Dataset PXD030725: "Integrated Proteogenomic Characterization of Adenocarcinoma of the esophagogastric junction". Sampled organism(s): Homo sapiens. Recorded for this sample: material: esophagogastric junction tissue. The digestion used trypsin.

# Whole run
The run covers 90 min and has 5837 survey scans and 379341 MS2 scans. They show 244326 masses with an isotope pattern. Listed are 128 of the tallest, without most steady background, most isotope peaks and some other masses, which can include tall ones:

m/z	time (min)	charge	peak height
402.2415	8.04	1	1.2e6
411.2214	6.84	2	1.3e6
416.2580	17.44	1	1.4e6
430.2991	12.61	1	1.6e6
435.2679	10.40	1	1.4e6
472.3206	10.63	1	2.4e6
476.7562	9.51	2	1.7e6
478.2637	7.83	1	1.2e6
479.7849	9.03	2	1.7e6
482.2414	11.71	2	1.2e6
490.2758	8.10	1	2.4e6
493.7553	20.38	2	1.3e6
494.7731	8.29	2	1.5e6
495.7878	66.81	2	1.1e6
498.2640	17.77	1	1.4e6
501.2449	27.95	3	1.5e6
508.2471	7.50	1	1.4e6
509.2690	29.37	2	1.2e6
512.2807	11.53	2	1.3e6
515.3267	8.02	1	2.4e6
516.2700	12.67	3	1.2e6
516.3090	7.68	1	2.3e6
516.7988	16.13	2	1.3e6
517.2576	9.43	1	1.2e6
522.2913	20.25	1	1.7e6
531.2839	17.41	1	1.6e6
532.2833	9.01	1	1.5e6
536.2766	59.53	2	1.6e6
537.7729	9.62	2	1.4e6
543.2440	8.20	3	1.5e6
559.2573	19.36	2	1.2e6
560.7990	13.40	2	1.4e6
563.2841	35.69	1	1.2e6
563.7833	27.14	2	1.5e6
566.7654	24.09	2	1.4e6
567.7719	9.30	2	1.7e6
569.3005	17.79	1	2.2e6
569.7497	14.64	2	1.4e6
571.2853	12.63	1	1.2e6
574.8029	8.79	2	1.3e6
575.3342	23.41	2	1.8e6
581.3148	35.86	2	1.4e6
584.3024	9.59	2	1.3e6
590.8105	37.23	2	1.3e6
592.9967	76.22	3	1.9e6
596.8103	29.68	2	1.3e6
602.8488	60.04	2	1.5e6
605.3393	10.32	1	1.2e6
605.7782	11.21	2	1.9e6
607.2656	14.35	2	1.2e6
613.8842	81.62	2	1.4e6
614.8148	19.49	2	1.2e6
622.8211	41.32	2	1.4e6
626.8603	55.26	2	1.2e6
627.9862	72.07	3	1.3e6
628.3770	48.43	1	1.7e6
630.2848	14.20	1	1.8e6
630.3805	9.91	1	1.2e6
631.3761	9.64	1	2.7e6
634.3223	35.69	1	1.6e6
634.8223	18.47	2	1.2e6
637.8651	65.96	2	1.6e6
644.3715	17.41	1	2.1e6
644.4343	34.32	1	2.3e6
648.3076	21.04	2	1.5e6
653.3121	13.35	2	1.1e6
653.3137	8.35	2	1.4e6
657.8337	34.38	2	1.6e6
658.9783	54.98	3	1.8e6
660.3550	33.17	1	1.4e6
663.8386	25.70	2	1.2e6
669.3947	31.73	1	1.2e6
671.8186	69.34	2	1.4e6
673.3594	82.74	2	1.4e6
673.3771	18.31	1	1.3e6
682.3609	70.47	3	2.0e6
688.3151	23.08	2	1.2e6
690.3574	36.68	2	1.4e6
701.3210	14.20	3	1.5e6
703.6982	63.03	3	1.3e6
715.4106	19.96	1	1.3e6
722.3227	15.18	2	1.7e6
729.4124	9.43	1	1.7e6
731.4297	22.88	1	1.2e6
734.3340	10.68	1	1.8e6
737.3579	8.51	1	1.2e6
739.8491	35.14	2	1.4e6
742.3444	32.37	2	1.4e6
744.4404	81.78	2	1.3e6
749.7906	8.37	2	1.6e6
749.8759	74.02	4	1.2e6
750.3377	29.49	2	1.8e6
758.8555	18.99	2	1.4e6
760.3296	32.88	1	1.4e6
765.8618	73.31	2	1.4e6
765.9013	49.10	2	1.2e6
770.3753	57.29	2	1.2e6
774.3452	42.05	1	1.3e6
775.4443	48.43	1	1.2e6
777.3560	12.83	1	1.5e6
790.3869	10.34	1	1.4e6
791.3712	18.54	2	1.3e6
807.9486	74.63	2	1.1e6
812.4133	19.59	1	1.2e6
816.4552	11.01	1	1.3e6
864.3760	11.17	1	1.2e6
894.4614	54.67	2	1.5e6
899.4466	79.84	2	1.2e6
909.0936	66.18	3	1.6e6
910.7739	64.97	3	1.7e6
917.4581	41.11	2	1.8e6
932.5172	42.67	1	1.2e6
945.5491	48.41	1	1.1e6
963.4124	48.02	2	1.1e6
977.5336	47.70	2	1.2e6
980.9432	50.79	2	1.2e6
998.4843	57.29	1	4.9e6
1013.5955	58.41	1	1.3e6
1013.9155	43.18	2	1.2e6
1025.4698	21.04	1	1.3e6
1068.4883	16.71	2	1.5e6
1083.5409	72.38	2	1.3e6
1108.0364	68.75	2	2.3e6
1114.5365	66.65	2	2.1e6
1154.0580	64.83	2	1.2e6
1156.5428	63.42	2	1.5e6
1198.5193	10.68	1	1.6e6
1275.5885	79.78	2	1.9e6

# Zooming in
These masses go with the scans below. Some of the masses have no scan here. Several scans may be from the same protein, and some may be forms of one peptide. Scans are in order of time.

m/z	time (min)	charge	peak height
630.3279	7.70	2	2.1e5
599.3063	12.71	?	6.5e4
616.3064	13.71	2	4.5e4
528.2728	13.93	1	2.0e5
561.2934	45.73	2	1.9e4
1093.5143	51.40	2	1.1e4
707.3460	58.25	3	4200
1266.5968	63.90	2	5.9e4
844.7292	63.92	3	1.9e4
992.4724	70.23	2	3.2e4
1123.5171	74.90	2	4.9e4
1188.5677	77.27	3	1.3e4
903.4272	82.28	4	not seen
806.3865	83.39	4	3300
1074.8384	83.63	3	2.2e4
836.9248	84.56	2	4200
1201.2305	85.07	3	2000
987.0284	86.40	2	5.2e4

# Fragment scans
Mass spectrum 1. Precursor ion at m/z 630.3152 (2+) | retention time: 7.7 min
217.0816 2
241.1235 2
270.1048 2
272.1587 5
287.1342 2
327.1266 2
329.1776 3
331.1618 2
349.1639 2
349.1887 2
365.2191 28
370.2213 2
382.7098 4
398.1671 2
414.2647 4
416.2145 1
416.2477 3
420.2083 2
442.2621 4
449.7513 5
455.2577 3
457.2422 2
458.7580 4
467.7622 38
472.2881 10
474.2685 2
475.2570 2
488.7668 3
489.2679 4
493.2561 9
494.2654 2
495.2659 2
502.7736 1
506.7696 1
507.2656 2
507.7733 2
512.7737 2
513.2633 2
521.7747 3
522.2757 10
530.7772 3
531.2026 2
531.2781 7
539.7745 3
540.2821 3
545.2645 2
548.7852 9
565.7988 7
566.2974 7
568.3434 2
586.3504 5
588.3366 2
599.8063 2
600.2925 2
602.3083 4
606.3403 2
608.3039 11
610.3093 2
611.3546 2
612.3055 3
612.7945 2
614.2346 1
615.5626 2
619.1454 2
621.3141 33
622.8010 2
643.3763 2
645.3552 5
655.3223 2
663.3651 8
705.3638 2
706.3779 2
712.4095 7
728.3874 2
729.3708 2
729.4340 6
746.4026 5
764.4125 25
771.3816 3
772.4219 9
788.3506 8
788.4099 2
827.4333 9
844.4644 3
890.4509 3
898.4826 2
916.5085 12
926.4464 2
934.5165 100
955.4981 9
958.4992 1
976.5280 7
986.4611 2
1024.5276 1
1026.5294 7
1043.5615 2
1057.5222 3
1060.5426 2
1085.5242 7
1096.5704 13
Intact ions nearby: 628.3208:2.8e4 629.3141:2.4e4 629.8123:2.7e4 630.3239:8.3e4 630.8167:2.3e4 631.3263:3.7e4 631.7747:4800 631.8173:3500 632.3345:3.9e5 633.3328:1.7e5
Annotated peaks: 472.2881 = y4+, 729.4340 = y6+, 365.2191 = y6++, 844.4644 = y7+, 1043.5615 = y10+, 522.2757 = y10++, 565.7988 = y11++, 217.0816 = b2+, 531.2026 = b6+, 788.3506 = b8+, 986.4611 = b10+, 1085.5242 = b11+, 455.2577 = y4-NH3+, 611.3546 = y5-NH3+, 712.4095 = y6-NH3+, 827.4333 = y7-NH3+, 898.4826 = y8-NH3+, 955.4981 = y9-NH3+, 1026.5294 = y10-NH3+, 270.1048 = b3-H2O+, 327.1266 = b4-H2O+, 398.1671 = b5-H2O+, 614.2346 = b7-H2O+, 1057.5222 = a11+, 621.3141 = precursor-H2O++, 287.1342 = internal SAGA, 566.2974 = y11++ isotope
Proposed peptide: ESAGADTRPTVR
Confidence: confident, 99%
Source protein: NADH dehydrogenase [ubiquinone] iron-sulfur protein 3, mitochondrial (NDUFS3, O75489)

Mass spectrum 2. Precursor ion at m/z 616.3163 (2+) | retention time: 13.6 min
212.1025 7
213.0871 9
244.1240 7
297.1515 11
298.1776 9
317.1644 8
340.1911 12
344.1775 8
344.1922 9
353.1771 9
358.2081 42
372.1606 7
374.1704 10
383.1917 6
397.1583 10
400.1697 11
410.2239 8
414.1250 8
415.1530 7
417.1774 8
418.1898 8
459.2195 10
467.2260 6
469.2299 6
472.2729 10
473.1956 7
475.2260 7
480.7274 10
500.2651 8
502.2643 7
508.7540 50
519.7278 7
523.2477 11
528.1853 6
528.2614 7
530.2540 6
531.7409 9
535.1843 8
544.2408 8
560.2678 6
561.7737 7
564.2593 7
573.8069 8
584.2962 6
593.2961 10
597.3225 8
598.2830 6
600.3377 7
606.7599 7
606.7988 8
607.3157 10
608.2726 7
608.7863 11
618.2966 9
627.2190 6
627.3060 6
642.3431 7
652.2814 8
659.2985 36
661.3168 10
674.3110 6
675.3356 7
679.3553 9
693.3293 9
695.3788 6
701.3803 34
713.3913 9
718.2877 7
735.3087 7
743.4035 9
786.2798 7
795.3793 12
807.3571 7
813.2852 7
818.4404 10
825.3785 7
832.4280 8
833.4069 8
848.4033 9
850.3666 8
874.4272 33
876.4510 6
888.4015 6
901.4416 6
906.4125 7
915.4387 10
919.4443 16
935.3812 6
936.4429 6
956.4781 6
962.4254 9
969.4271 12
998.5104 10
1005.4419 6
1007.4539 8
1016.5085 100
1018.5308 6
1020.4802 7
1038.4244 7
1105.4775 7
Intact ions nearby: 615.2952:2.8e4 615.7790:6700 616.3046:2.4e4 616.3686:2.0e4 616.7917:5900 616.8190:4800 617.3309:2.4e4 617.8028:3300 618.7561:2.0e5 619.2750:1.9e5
Annotated peaks: 358.2081 = y3+, 600.3377 = y5+, 701.3803 = y6+, 832.4280 = y7+, 919.4443 = y8+, 1016.5085 = y9+, 508.7540 = y9++, 874.4272 = b8+, 901.4416 = y8-H2O+, 998.5104 = y9-H2O+, 383.1917 = b4-NH3+, 607.3157 = precursor-H2O++, 417.1774 = internal PSMT
Proposed peptide: SKPSMTLEPNK
Confidence: confident, 99%
Source protein: CD276 antigen (CD276, Q5ZPR3)

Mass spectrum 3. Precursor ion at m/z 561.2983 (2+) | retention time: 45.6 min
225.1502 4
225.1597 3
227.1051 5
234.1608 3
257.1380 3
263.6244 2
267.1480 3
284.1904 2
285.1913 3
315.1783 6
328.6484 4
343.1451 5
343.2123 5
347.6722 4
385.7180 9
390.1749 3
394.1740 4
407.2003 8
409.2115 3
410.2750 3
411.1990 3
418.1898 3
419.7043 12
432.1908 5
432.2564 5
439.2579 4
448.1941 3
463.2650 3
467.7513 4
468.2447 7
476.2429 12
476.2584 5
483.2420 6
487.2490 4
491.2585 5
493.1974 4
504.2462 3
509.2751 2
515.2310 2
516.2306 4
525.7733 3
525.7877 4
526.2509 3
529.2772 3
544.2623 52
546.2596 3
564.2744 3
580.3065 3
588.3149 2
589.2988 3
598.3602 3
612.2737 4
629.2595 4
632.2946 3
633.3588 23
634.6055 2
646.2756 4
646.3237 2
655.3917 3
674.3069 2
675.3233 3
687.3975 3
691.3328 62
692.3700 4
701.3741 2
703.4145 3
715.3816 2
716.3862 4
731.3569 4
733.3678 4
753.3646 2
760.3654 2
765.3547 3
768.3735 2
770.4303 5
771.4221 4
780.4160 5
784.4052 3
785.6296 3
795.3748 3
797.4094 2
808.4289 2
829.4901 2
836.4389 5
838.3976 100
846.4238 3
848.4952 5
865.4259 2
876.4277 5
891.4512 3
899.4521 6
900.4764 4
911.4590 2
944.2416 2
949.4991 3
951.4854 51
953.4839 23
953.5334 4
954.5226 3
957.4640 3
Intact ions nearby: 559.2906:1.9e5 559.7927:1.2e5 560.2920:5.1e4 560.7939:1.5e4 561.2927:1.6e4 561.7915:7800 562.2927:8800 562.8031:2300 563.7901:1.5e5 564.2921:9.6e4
Annotated peaks: 407.2003 = y3+, 544.2623 = y4+, 691.3328 = y5+, 838.3976 = y6+, 419.7043 = y6++, 951.4854 = y7+, 476.2429 = y7++, 525.7877 = y8++, 284.1904 = b3+, 715.3816 = b6+, 390.1749 = y3-NH3+, 526.2509 = y4-H2O+, 674.3069 = y5-NH3+, 411.1990 = y6-NH3++, 687.3975 = a6+
Proposed peptide: AVLFFHTMR
Confidence: confident, 99%
Source protein: Transketolase (TKT, P29401)

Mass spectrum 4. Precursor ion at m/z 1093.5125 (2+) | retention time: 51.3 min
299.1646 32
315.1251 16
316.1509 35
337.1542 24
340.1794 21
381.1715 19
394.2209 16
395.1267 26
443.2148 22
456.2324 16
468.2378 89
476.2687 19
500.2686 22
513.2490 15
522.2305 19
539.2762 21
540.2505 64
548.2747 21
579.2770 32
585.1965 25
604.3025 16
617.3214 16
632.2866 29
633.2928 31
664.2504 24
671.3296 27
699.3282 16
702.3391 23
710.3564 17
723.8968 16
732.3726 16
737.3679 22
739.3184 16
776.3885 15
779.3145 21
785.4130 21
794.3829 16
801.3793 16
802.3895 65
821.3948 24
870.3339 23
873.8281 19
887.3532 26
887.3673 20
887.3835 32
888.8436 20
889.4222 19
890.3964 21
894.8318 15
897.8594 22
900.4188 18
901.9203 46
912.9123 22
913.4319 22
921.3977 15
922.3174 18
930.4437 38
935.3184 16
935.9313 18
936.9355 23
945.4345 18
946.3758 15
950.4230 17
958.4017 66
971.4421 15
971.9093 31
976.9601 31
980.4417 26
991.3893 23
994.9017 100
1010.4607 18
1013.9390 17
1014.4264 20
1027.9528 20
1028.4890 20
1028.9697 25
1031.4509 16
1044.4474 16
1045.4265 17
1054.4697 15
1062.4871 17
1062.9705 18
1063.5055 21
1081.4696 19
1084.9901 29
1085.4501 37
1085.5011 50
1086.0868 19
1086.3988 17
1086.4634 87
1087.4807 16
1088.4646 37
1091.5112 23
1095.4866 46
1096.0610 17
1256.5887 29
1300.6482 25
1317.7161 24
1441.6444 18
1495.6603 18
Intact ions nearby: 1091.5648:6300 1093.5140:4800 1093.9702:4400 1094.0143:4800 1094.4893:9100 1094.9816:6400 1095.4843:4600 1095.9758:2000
Annotated peaks: 468.2378 = y4+, 539.2762 = y5+, 887.3673 = y8+, 958.4017 = y9+, 1086.4634 = y11+, 1256.5887 = y13+, 1441.6444 = y15+, 821.3948 = y17++, 900.4188 = y19++, 935.9313 = y20++, 316.1509 = b3+, 632.2866 = b7+, 802.3895 = b9+, 930.4437 = b10+, 870.3339 = y8-NH3+, 976.9601 = y21-NH3++, 913.4319 = b10-NH3+, 1084.9901 = precursor-NH3++, 1085.5011 = precursor-NH3++ isotope
Proposed peptide: TDVATGSLGQGLGAAC[+57.0215]GMAYTGK
Confidence: confident, 99%
Source protein: Transketolase (TKT, P29401)

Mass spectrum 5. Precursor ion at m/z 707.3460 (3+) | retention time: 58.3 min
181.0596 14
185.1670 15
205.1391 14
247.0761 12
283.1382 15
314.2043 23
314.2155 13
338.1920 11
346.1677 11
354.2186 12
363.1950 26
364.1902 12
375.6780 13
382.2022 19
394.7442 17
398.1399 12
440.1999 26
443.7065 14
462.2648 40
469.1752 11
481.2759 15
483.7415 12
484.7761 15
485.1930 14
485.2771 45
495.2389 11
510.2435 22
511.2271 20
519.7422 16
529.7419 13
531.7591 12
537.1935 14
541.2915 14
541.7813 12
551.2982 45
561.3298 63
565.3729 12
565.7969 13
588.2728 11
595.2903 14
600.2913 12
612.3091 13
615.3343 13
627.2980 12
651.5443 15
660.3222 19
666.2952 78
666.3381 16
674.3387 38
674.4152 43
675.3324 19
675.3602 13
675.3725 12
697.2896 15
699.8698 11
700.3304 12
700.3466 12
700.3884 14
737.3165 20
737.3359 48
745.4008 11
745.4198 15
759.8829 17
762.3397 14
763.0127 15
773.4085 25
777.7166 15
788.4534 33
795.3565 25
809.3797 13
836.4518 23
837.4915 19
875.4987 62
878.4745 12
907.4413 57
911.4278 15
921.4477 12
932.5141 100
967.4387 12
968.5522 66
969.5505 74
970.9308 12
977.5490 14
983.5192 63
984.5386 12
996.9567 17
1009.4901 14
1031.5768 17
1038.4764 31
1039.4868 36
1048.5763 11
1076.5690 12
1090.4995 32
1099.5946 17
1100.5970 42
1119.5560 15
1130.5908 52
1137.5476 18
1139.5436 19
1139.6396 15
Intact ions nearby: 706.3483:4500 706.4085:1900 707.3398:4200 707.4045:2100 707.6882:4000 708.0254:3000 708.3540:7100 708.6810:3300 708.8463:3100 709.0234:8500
Annotated peaks: 440.1999 = y3+, 666.2952 = y5+, 737.3359 = y6+, 907.4413 = y8+, 1038.4764 = y9+, 519.7422 = y9++, 1137.5476 = y10+, 759.8829 = y14++, 911.4278 = y17++, 382.2022 = b4-H2O+, 795.3565 = b8-H2O+, 1039.4868 = y9+ isotope
Proposed peptide: GIQTSDPNAVVMGLAPEHFH
Confidence: probable, 90%
Source protein: Haloacid dehalogenase-like hydrolase domain-containing protein 2 (HDHD2, Q9H0R4)

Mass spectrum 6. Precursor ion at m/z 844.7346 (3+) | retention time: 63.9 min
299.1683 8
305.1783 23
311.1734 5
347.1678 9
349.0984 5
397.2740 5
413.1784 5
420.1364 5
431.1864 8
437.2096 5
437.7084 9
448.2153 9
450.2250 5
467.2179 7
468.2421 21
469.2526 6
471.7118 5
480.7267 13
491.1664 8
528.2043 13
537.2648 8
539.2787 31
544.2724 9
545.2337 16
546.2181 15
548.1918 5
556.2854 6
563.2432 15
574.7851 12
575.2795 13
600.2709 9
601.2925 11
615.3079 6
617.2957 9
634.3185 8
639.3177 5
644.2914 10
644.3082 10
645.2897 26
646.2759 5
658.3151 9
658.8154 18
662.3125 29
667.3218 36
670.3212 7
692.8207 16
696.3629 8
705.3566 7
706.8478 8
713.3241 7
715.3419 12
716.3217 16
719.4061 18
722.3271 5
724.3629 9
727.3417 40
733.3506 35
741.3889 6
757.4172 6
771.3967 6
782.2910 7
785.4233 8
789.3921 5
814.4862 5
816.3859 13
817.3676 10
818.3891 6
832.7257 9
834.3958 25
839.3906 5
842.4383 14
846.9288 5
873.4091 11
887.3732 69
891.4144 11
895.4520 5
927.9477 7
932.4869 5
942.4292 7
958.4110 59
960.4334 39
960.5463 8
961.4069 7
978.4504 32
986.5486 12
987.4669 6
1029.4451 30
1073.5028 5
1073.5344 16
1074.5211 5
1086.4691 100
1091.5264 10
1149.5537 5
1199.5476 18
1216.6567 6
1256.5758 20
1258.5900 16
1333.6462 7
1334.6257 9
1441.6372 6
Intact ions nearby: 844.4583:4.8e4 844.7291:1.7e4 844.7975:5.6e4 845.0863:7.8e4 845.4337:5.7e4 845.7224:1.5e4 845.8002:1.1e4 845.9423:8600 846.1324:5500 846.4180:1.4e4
Compared with scan 4, the neutral mass is about 346.17 Da heavier. Recurring here: that scan's y4+, y5+, y8+, y9+, y11+, y13+ and y15+. Moved by the same mass: scan 4's b3+ to 662.3125 (b6+ here), b7+ to 978.4504 (b10+ here).
Annotated peaks: 305.1783 = y3+, 468.2421 = y4+, 539.2787 = y5+, 670.3212 = y6+, 727.3417 = y7+, 887.3732 = y8+, 958.4110 = y9+, 1029.4451 = y10+, 1086.4691 = y11+, 1199.5476 = y12+, 600.2709 = y12++, 1256.5758 = y13+, 692.8207 = y14++, 1441.6372 = y15+, 347.1678 = b3+, 448.2153 = b4+, 563.2432 = b5+, 662.3125 = b6+, 733.3506 = b7+, 834.3958 = b8+, 891.4144 = b9+, 978.4504 = b10+, 1091.5264 = b11+, 1333.6462 = b14+, 431.1864 = b4-NH3+, 545.2337 = b5-H2O+, 546.2181 = b5-NH3+, 644.3082 = b6-H2O+, 645.2897 = b6-NH3+, 715.3419 = b7-H2O+, 716.3217 = b7-NH3+, 816.3859 = b8-H2O+, 817.3676 = b8-NH3+, 873.4091 = b9-H2O+, 960.4334 = b10-H2O+, 1073.5344 = b11-H2O+, 1074.5211 = b11-NH3+, 1258.5900 = b13-H2O+, 634.3185 = a6+, 705.3566 = a7+, 299.1683 = internal LGQ, 349.0984 = internal C[+57.0215]GM, 420.1364 = internal AC[+57.0215]GM
Proposed peptide: QAFTDVATGSLGQGLGAAC[+57.0215]GMAYTGK
Confidence: confident, 99%
Source protein: Transketolase (TKT, P29401)

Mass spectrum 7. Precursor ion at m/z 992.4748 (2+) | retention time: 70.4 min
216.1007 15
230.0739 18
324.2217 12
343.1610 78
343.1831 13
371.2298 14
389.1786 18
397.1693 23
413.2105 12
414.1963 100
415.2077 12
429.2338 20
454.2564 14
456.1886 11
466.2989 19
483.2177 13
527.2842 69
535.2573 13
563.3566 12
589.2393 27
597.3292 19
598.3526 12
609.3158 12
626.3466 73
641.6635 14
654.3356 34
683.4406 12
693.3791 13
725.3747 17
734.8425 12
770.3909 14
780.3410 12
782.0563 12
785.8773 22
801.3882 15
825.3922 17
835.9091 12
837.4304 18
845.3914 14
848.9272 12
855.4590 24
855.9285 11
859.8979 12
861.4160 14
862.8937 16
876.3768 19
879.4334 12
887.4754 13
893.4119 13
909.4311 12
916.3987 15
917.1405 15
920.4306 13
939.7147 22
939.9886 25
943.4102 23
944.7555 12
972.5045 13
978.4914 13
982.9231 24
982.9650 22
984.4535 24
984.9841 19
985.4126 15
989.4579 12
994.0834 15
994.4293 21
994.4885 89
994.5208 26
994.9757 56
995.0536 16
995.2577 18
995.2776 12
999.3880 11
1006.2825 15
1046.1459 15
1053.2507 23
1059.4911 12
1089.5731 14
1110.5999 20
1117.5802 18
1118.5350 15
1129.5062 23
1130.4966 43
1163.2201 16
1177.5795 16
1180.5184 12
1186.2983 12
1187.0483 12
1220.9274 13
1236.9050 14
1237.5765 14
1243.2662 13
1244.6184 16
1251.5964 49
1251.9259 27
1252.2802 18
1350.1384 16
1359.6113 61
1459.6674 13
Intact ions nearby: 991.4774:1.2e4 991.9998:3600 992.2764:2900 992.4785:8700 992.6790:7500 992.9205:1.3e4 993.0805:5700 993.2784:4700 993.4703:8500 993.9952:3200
Annotated peaks: 597.3292 = y5+, 654.3356 = y6+, 943.4102 = y8+, 1129.5062 = y9+, 785.8773 = y13++, 230.0739 = b2+, 343.1610 = b3+, 414.1963 = b4+, 527.2842 = b5+, 626.3466 = b6+, 855.4590 = b8+, 397.1693 = b4-NH3+, 609.3158 = b6-NH3+, 837.4304 = b8-H2O+, 598.3526 = a6+
Proposed peptide: DNLAIVTQWC[+57.0215]EGSSLYK
Confidence: confident, 99%
Source protein: RAF proto-oncogene serine/threonine-protein kinase (RAF1, P04049)

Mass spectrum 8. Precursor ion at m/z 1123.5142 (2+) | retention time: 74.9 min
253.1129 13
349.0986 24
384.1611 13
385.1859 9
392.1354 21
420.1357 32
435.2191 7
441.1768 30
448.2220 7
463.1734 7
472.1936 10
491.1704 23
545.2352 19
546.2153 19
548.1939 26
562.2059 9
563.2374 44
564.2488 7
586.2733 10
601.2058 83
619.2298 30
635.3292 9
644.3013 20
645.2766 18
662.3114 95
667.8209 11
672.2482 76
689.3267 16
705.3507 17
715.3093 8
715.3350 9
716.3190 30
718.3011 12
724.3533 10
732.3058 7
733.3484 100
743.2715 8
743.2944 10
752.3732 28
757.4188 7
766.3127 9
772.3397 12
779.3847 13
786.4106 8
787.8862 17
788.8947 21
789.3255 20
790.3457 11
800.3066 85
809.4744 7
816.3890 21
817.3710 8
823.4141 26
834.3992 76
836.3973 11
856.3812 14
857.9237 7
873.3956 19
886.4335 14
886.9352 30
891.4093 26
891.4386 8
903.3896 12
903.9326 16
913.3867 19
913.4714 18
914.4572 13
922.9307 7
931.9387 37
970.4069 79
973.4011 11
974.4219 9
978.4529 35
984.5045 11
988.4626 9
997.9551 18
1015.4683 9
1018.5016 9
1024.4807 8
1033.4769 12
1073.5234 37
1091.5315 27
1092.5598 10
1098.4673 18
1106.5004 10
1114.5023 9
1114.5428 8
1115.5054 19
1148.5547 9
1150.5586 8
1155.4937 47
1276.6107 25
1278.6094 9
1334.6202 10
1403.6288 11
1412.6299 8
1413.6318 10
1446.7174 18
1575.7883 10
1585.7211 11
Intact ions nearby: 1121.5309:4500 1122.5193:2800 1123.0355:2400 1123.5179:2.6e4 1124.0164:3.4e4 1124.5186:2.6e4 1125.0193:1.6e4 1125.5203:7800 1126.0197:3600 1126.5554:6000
Relative to scan 6, this peptide measures about 286.17 Da lighter. Shared peaks include scan 6's b4+, b5+, b6+, b7+, b8+, b9+, b10+ and b11+. Shifted by that mass: scan 6's y6+ to 384.1611 (y3+ here), y7+ to 441.1768 (y4+ here), y8+ to 601.2058 (y5+ here), y9+ to 672.2482 (y6+ here), y10+ to 743.2944 (y7+ here).
Annotated peaks: 384.1611 = y3+, 441.1768 = y4+, 601.2058 = y5+, 672.2482 = y6+, 743.2944 = y7+, 800.3066 = y8+, 913.3867 = y9+, 970.4069 = y10+, 1098.4673 = y11+, 1155.4937 = y12+, 1412.6299 = y15+, 448.2220 = b4+, 563.2374 = b5+, 662.3114 = b6+, 733.3484 = b7+, 834.3992 = b8+, 891.4093 = b9+, 978.4529 = b10+, 1091.5315 = b11+, 1148.5547 = b12+, 1276.6107 = b13+, 1446.7174 = b15+, 545.2352 = b5-H2O+, 546.2153 = b5-NH3+, 644.3013 = b6-H2O+, 645.2766 = b6-NH3+, 715.3350 = b7-H2O+, 716.3190 = b7-NH3+, 816.3890 = b8-H2O+, 817.3710 = b8-NH3+, 873.3956 = b9-H2O+, 1073.5234 = b11-H2O+, 705.3507 = a7+, 1114.5023 = precursor-H2O++, 349.0986 = internal C[+57.0215]GM, 420.1357 = internal AC[+57.0215]GM, 1413.6318 = y15+ isotope
Proposed peptide: QAFTDVATGSLGQGLGAAC[+57.0215]GMAY
Confidence: confident, 99%
Source protein: Transketolase (TKT, P29401)

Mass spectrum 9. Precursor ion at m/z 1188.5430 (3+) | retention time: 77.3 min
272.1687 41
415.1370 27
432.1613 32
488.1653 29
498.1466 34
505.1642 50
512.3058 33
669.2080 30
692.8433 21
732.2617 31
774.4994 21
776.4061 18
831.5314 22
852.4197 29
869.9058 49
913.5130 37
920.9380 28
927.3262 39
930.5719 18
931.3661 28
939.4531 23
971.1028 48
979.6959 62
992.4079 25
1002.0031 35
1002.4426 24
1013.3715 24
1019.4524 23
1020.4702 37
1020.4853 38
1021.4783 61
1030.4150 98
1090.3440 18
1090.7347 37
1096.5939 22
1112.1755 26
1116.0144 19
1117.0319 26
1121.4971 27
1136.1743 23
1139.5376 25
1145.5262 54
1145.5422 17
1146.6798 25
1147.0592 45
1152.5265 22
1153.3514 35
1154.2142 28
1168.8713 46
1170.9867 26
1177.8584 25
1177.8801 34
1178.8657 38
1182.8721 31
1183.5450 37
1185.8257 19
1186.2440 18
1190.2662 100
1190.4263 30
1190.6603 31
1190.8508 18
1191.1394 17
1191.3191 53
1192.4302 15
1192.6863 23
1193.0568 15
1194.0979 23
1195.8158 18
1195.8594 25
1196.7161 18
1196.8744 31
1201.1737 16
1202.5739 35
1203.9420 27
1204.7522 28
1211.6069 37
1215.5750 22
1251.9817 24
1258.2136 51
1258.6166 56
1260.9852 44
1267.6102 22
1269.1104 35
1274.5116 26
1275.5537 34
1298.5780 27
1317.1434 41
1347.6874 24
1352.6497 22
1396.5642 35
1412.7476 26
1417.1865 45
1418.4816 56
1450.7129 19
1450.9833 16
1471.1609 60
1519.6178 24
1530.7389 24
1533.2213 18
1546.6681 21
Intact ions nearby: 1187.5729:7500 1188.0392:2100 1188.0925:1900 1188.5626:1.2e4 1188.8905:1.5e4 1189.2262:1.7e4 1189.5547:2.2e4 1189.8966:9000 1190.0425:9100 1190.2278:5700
Annotated peaks: 1002.0031 = y19++, 1117.0319 = y21++, 1145.5422 = y22++, 1267.6102 = y24++, 1317.1434 = y25++, 1352.6497 = y26++, 1417.1865 = y27++, 505.1642 = b5+, 1030.4150 = b10+, 1546.6681 = b30++, 1193.0568 = y23-H2O++, 1258.6166 = y24-H2O++, 1251.9817 = b24-NH3++, 1182.8721 = precursor-NH3+++
Proposed peptide: GTGC[+57.0215]EPEEAVMIGDDC[+57.0215]RDDVGGAQDVGMLGILVK
Confidence: probable, 90%
Source protein: Haloacid dehalogenase-like hydrolase domain-containing protein 2 (HDHD2, Q9H0R4)

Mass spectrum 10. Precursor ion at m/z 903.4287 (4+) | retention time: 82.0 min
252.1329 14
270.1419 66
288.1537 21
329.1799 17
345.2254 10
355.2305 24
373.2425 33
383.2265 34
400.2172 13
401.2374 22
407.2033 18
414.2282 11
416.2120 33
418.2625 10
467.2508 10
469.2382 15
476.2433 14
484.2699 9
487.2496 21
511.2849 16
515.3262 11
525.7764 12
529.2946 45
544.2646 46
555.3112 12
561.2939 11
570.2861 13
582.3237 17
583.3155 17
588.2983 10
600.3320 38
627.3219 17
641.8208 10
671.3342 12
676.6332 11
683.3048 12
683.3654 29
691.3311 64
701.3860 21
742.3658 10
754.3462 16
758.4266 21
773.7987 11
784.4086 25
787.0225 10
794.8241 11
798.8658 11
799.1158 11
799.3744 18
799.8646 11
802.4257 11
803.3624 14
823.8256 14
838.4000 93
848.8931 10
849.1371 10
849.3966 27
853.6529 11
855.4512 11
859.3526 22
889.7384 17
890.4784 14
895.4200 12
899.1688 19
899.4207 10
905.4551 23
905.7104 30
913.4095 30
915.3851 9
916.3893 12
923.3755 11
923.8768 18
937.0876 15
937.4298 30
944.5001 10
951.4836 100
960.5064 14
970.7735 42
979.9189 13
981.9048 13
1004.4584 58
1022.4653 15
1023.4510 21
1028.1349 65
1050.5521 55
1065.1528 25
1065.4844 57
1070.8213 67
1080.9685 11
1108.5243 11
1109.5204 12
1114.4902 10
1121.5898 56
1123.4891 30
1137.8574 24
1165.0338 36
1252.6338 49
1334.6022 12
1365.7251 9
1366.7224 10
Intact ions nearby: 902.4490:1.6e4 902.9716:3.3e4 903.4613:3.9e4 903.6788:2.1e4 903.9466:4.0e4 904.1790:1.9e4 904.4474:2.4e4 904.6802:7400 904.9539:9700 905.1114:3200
Compared with scan 3, the neutral mass is about 2489.10 Da heavier. Recurring here: scan 3's y3+, y4+, y5+, y6+, y7+, y7++ and y8++.
Annotated peaks: 407.2033 = y3+, 544.2646 = y4+, 691.3311 = y5+, 838.4000 = y6+, 951.4836 = y7+, 476.2433 = y7++, 1050.5521 = y8+, 525.7764 = y8++, 1121.5898 = y9+, 561.2939 = y9++, 1252.6338 = y10+, 1365.7251 = y11+, 683.3654 = y11++, 1022.4653 = y17++, 1165.0338 = y20++, 889.7384 = y24+++, 913.4095 = y25+++, 937.0876 = y26+++, 970.7735 = y27+++, 1004.4584 = y28+++, 1028.1349 = y29+++, 1070.8213 = y30+++, 1108.5243 = y31+++, 288.1537 = b3+, 401.2374 = b4+, 529.2946 = b5+, 600.3320 = b6+, 701.3860 = b7+, 802.4257 = b8+, 944.5001 = b10+, 641.8208 = b14++, 1023.4510 = b21++, 1123.4891 = b23++, 270.1419 = b3-H2O+, 383.2265 = b4-H2O+, 511.2849 = b5-H2O+, 582.3237 = b6-H2O+, 583.3155 = b6-NH3+, 784.4086 = b8-H2O+, 855.4512 = b9-H2O+, 1114.4902 = b23-H2O++, 373.2425 = a4+, 899.1688 = precursor-NH3++++, 329.1799 = internal SIQ, 400.2172 = internal SIQA, 416.2120 = internal SSIQ, 899.4207 = precursor-NH3++++ isotope, 937.4298 = y26+++ isotope, 1366.7224 = y11+ isotope
Proposed peptide: ISSIQATTAAGSGHPTSC[+57.0215]C[+57.0215]SAAEIMAVLFFHTMR
Confidence: confident, 99%
Source protein: Transketolase (TKT, P29401)

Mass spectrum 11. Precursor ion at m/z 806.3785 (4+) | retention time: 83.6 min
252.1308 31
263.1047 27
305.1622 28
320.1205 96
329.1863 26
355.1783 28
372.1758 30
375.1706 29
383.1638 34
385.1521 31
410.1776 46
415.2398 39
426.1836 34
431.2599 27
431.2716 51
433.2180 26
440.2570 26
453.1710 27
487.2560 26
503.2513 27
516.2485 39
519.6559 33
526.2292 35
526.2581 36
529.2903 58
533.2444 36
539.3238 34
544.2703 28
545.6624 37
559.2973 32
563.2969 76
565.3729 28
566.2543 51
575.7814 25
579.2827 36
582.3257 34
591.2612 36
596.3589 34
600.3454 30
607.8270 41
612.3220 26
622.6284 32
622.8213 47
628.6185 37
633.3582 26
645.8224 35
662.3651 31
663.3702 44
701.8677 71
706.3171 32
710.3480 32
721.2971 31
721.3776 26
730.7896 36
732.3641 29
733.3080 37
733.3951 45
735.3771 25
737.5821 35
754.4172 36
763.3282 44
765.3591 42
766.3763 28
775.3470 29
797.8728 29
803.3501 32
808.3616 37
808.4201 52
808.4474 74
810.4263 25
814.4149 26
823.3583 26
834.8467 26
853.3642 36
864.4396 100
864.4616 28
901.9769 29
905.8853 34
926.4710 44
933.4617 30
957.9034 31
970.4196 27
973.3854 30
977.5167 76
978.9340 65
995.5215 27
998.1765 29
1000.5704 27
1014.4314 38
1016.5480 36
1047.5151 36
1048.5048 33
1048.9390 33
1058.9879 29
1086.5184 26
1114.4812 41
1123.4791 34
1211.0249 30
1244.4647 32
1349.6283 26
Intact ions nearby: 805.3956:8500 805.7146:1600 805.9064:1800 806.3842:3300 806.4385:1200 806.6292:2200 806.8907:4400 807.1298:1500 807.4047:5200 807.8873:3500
Relative to scan 10, this peptide measures about 388.20 Da lighter. Recurring here: scan 10's b5+, b6+ and b23++. Shifted by that mass: scan 10's y7+ to 563.2969 (y4+ here), y8+ to 662.3651 (y5+ here), y9+ to 733.3951 (y6+ here), y10+ to 864.4396 (y7+ here), y11+ to 977.5167 (y8+ here).
Annotated peaks: 563.2969 = y4+, 662.3651 = y5+, 733.3951 = y6+, 864.4396 = y7+, 977.5167 = y8+, 1211.0249 = y23++, 529.2903 = b5+, 600.3454 = b6+, 1058.9879 = b22++, 1123.4791 = b23++, 582.3257 = b6-H2O+, 926.4710 = b10-H2O+, 732.3641 = b16-NH3++, 978.9340 = b20-H2O++, 1014.4314 = b21-H2O++, 1114.4812 = b23-H2O++
Proposed peptide: ISSIQATTAAGSGHPTSC[+57.0215]C[+57.0215]SAAEIMAVLFFH
Confidence: probable, 90%
Source protein: Transketolase (TKT, P29401)

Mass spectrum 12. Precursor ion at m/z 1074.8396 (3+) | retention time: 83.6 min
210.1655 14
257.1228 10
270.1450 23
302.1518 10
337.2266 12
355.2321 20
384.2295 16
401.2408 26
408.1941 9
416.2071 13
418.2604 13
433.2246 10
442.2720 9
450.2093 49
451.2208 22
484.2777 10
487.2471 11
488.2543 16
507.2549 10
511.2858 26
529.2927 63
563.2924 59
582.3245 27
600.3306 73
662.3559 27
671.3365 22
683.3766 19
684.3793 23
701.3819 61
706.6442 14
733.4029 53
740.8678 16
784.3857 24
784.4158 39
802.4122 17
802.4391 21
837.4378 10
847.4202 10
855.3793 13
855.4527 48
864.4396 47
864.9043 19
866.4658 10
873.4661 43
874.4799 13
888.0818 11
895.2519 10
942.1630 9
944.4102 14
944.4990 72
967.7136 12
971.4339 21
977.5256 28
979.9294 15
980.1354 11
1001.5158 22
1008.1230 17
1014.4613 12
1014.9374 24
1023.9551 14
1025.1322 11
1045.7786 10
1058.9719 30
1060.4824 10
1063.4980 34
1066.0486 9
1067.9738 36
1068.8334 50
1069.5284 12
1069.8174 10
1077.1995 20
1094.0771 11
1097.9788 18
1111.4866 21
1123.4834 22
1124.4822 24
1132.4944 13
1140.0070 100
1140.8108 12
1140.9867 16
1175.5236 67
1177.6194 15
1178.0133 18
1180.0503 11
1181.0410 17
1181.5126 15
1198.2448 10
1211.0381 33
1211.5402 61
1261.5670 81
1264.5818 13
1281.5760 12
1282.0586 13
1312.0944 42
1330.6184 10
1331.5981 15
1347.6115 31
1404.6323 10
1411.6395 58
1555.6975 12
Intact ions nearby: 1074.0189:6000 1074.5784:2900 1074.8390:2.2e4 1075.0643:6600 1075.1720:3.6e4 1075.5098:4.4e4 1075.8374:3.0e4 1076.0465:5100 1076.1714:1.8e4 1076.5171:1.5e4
Same neutral mass as scan 11, at another charge and at about the same time. Recurring here: scan 11's b22++, b23++, y4+, y5+, y6+, y7+, y8+ and y23++.
Annotated peaks: 450.2093 = y3+, 563.2924 = y4+, 662.3559 = y5+, 733.4029 = y6+, 864.4396 = y7+, 977.5256 = y8+, 1177.6194 = y10+, 1067.9738 = y19++, 1111.4866 = y20++, 1140.0070 = y21++, 1175.5236 = y22++, 1211.0381 = y23++, 1261.5670 = y24++, 1312.0944 = y25++, 1347.6115 = y26++, 1411.6395 = y27++, 401.2408 = b4+, 529.2927 = b5+, 600.3306 = b6+, 701.3819 = b7+, 802.4391 = b8+, 873.4661 = b9+, 944.4990 = b10+, 1001.5158 = b11+, 740.8678 = b16++, 784.3857 = b17++, 944.4102 = b19++, 1058.9719 = b22++, 1123.4834 = b23++, 1180.0503 = b24++, 1330.6184 = b27++, 270.1450 = b3-H2O+, 511.2858 = b5-H2O+, 582.3245 = b6-H2O+, 683.3766 = b7-H2O+, 784.4158 = b8-H2O+, 855.4527 = b9-H2O+, 1014.4613 = b21-H2O++, 1014.9374 = b21-NH3++, 1068.8334 = precursor-H2O+++, 302.1518 = internal MAV, 1211.5402 = y23++ isotope
Proposed peptide: ISSIQATTAAGSGHPTSC[+57.0215]C[+57.0215]SAAEIMAVLFFH
Confidence: confident, 99%
Source protein: Transketolase (TKT, P29401)

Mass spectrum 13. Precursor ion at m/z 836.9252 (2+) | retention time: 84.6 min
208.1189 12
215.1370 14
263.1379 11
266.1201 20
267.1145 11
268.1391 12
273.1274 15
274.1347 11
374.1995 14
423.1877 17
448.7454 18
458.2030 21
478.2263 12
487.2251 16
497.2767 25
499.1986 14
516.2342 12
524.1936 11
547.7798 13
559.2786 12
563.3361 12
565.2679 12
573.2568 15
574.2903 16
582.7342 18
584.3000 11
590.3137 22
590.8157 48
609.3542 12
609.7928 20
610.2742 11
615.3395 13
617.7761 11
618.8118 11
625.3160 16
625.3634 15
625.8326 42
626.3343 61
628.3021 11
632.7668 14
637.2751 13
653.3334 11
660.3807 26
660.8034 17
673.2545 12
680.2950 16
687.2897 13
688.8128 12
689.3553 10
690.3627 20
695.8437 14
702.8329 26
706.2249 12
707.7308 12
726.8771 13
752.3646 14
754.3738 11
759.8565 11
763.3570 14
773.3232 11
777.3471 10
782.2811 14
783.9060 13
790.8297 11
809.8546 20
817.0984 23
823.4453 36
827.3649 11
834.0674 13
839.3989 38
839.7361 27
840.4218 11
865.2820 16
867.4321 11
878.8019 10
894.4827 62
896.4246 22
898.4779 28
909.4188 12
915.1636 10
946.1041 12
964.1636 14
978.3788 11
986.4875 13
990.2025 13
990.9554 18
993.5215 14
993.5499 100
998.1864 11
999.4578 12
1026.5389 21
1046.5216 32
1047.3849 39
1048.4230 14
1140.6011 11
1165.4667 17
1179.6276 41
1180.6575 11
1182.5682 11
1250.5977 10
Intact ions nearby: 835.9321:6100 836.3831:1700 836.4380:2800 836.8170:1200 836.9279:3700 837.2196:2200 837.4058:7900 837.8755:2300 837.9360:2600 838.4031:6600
Annotated peaks: 423.1877 = y4+, 680.2950 = y6+, 266.1201 = b3+, 660.3807 = b7+, 823.4453 = b8+, 894.4827 = b9+, 993.5499 = b10+, 497.2767 = b10++, 1179.6276 = b11+, 590.3137 = b11++, 625.8326 = b12++, 690.3627 = b13++, 754.3738 = b15++, 458.2030 = internal WAEA, 626.3343 = b12++ isotope
Proposed peptide: GHAAPILYAVWAEAGF
Confidence: confident, 99%
Source protein: Transketolase (TKT, P29401)

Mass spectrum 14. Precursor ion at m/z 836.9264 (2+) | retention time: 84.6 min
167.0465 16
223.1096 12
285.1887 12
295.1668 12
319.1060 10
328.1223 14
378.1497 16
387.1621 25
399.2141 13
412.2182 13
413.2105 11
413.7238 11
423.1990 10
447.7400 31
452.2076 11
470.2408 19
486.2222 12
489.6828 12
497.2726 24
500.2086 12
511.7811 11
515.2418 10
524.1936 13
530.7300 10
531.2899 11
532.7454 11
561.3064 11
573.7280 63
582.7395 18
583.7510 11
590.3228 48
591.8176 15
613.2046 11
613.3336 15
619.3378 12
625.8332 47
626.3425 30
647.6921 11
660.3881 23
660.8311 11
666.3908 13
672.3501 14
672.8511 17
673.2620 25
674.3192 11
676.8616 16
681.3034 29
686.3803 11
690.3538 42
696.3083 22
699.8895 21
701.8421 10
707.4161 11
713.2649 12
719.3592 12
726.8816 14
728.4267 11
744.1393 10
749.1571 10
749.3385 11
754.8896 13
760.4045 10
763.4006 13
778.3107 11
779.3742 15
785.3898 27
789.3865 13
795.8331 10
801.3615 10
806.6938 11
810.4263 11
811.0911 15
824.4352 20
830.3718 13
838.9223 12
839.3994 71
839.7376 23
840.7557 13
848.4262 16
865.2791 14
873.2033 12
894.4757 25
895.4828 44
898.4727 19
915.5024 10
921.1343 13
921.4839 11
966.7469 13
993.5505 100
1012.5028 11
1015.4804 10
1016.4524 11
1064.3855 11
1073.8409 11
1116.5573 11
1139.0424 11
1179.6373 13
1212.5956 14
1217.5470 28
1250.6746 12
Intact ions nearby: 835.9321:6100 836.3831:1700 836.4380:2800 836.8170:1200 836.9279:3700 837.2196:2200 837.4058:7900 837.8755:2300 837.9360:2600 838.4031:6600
Annotated peaks: 223.1096 = y2+, 779.3742 = y7+, 660.3881 = b7+, 894.4757 = b9+, 447.7400 = b9++, 993.5505 = b10+, 497.2726 = b10++, 1179.6373 = b11+, 590.3228 = b11++, 1250.6746 = b12+, 625.8332 = b12++, 690.3538 = b13++
Proposed peptide: GHAAPILYAVWAEAGF
Confidence: possible, 40%
Source protein: Transketolase (TKT, P29401), if the peptide is right

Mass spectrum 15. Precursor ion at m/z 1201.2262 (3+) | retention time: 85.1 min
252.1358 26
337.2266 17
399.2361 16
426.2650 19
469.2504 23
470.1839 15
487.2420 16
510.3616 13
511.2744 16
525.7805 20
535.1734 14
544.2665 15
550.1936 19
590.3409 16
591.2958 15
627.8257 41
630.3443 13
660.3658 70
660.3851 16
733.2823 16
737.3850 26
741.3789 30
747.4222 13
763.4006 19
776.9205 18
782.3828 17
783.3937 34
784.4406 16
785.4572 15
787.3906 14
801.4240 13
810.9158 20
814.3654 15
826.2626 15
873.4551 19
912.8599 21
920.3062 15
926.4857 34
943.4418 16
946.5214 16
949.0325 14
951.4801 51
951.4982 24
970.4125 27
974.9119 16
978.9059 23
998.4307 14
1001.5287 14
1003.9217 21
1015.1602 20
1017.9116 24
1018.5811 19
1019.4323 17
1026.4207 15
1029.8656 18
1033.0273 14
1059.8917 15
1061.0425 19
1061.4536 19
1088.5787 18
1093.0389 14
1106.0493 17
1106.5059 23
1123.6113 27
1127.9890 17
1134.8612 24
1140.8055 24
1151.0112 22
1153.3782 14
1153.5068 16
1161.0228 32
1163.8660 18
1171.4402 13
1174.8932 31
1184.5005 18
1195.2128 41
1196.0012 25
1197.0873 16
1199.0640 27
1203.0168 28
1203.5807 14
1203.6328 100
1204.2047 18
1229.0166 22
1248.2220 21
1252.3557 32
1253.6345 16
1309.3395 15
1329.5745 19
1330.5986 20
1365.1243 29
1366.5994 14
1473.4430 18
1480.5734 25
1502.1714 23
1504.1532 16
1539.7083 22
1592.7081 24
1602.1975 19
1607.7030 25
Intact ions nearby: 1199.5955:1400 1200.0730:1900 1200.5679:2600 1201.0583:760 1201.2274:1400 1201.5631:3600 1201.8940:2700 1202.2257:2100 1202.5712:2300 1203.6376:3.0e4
Annotated peaks: 544.2665 = y4+, 951.4801 = y7+, 525.7805 = y8++, 783.3937 = y13++, 1061.4536 = y18++, 1329.5745 = y24++, 1365.1243 = y25++, 873.4551 = b9+, 1001.5287 = b11+, 1088.5787 = b12+, 1592.7081 = y30-NH3++, 926.4857 = b10-H2O+, 974.9119 = b20-NH3++, 1195.2128 = precursor-H2O+++
Proposed peptide: ISSIQATTAAGSGHPTSC[+47.9847]C[+57.0215]SAAEIMAVLFFHTMR
Confidence: unlikely, 30%
Source protein: Transketolase (TKT, P29401), if the peptide is right

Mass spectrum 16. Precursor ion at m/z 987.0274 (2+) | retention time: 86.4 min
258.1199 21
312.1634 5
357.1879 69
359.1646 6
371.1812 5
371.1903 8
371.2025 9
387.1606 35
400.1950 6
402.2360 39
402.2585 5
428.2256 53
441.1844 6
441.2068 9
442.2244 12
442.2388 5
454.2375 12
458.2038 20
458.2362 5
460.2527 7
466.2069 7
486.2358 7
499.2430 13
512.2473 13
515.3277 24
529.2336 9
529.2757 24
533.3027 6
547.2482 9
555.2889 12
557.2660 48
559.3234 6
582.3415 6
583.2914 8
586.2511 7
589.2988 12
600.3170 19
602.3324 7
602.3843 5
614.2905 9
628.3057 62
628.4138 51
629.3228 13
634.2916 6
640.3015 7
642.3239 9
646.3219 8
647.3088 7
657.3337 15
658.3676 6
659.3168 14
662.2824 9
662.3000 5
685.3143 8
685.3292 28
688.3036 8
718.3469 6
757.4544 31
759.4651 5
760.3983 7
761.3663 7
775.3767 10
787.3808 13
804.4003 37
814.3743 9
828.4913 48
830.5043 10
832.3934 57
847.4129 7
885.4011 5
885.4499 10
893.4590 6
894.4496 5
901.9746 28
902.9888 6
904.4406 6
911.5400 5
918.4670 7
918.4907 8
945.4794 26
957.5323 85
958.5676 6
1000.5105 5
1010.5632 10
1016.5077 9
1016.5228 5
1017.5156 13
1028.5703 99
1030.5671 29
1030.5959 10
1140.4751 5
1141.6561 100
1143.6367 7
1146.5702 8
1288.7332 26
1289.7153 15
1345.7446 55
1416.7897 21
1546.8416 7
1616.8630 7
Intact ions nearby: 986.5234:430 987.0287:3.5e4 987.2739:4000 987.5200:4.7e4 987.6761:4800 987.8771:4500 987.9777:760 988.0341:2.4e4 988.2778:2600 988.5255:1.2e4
Annotated peaks: 515.3277 = y4+, 628.4138 = y5+, 757.4544 = y6+, 828.4913 = y7+, 957.5323 = y8+, 1028.5703 = y9+, 1141.6561 = y10+, 1288.7332 = y11+, 1345.7446 = y12+, 1416.7897 = y13+, 1616.8630 = y15+, 901.9746 = y16++, 357.1879 = b3+, 428.2256 = b4+, 557.2660 = b5+, 628.3057 = b6+, 685.3292 = b7+, 832.3934 = b8+, 945.4794 = b9+, 1016.5228 = b10+, 1010.5632 = y9-H2O+, 893.4590 = y16-NH3++, 814.3743 = b8-H2O+, 529.2757 = a5+, 657.3337 = a7+, 804.4003 = a8+, 458.2038 = internal WAEA, 486.2358 = internal VWAE
Proposed peptide: AVWAEAGFLAEAELLNLR
Confidence: confident, 99%
Source protein: Transketolase (TKT, P29401)

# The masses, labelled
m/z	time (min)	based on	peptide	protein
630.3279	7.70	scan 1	ESAGADTRPTVR	NDUFS3
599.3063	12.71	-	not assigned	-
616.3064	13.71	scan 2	SKPSMTLEPNK	CD276
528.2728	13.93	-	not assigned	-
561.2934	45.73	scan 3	AVLFFHTMR	TKT
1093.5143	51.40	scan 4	TDVATGSLGQGLGAAC[+57.0215]GMAYTGK	TKT
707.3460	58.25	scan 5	GIQTSDPNAVVMGLAPEHFH	HDHD2
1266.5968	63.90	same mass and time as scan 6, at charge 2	QAFTDVATGSLGQGLGAAC[+57.0215]GMAYTGK	TKT
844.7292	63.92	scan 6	QAFTDVATGSLGQGLGAAC[+57.0215]GMAYTGK	TKT
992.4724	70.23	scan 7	DNLAIVTQWC[+57.0215]EGSSLYK	RAF1
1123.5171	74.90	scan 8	QAFTDVATGSLGQGLGAAC[+57.0215]GMAY	TKT
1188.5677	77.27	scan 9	GTGC[+57.0215]EPEEAVMIGDDC[+57.0215]RDDVGGAQDVGMLGILVK	HDHD2
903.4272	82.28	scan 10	ISSIQATTAAGSGHPTSC[+57.0215]C[+57.0215]SAAEIMAVLFFHTMR	TKT
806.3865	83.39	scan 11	ISSIQATTAAGSGHPTSC[+57.0215]C[+57.0215]SAAEIMAVLFFH	TKT
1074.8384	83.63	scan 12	ISSIQATTAAGSGHPTSC[+57.0215]C[+57.0215]SAAEIMAVLFFH	TKT
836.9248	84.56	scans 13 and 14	GHAAPILYAVWAEAGF	TKT
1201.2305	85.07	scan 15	ISSIQATTAAGSGHPTSC[+47.9847]C[+57.0215]SAAEIMAVLFFHTMR (only a guess)	TKT, if the peptide is right
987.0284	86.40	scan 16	AVWAEAGFLAEAELLNLR	TKT

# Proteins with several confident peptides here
- Scans 3, 4, 6, 8, 10, 11, 12, 13 and 16: 8 peptides of Transketolase (TKT, P29401). These scans cover residues 24-57, 76-101 and 115-140 of its 623 residues. Scans 14 and 15 may belong here too.
- Scans 5 and 9: 2 peptides of Haloacid dehalogenase-like hydrolase domain-containing protein 2 (HDHD2, Q9H0R4). These scans cover residues 104-123 and 191-224 of its 259 residues.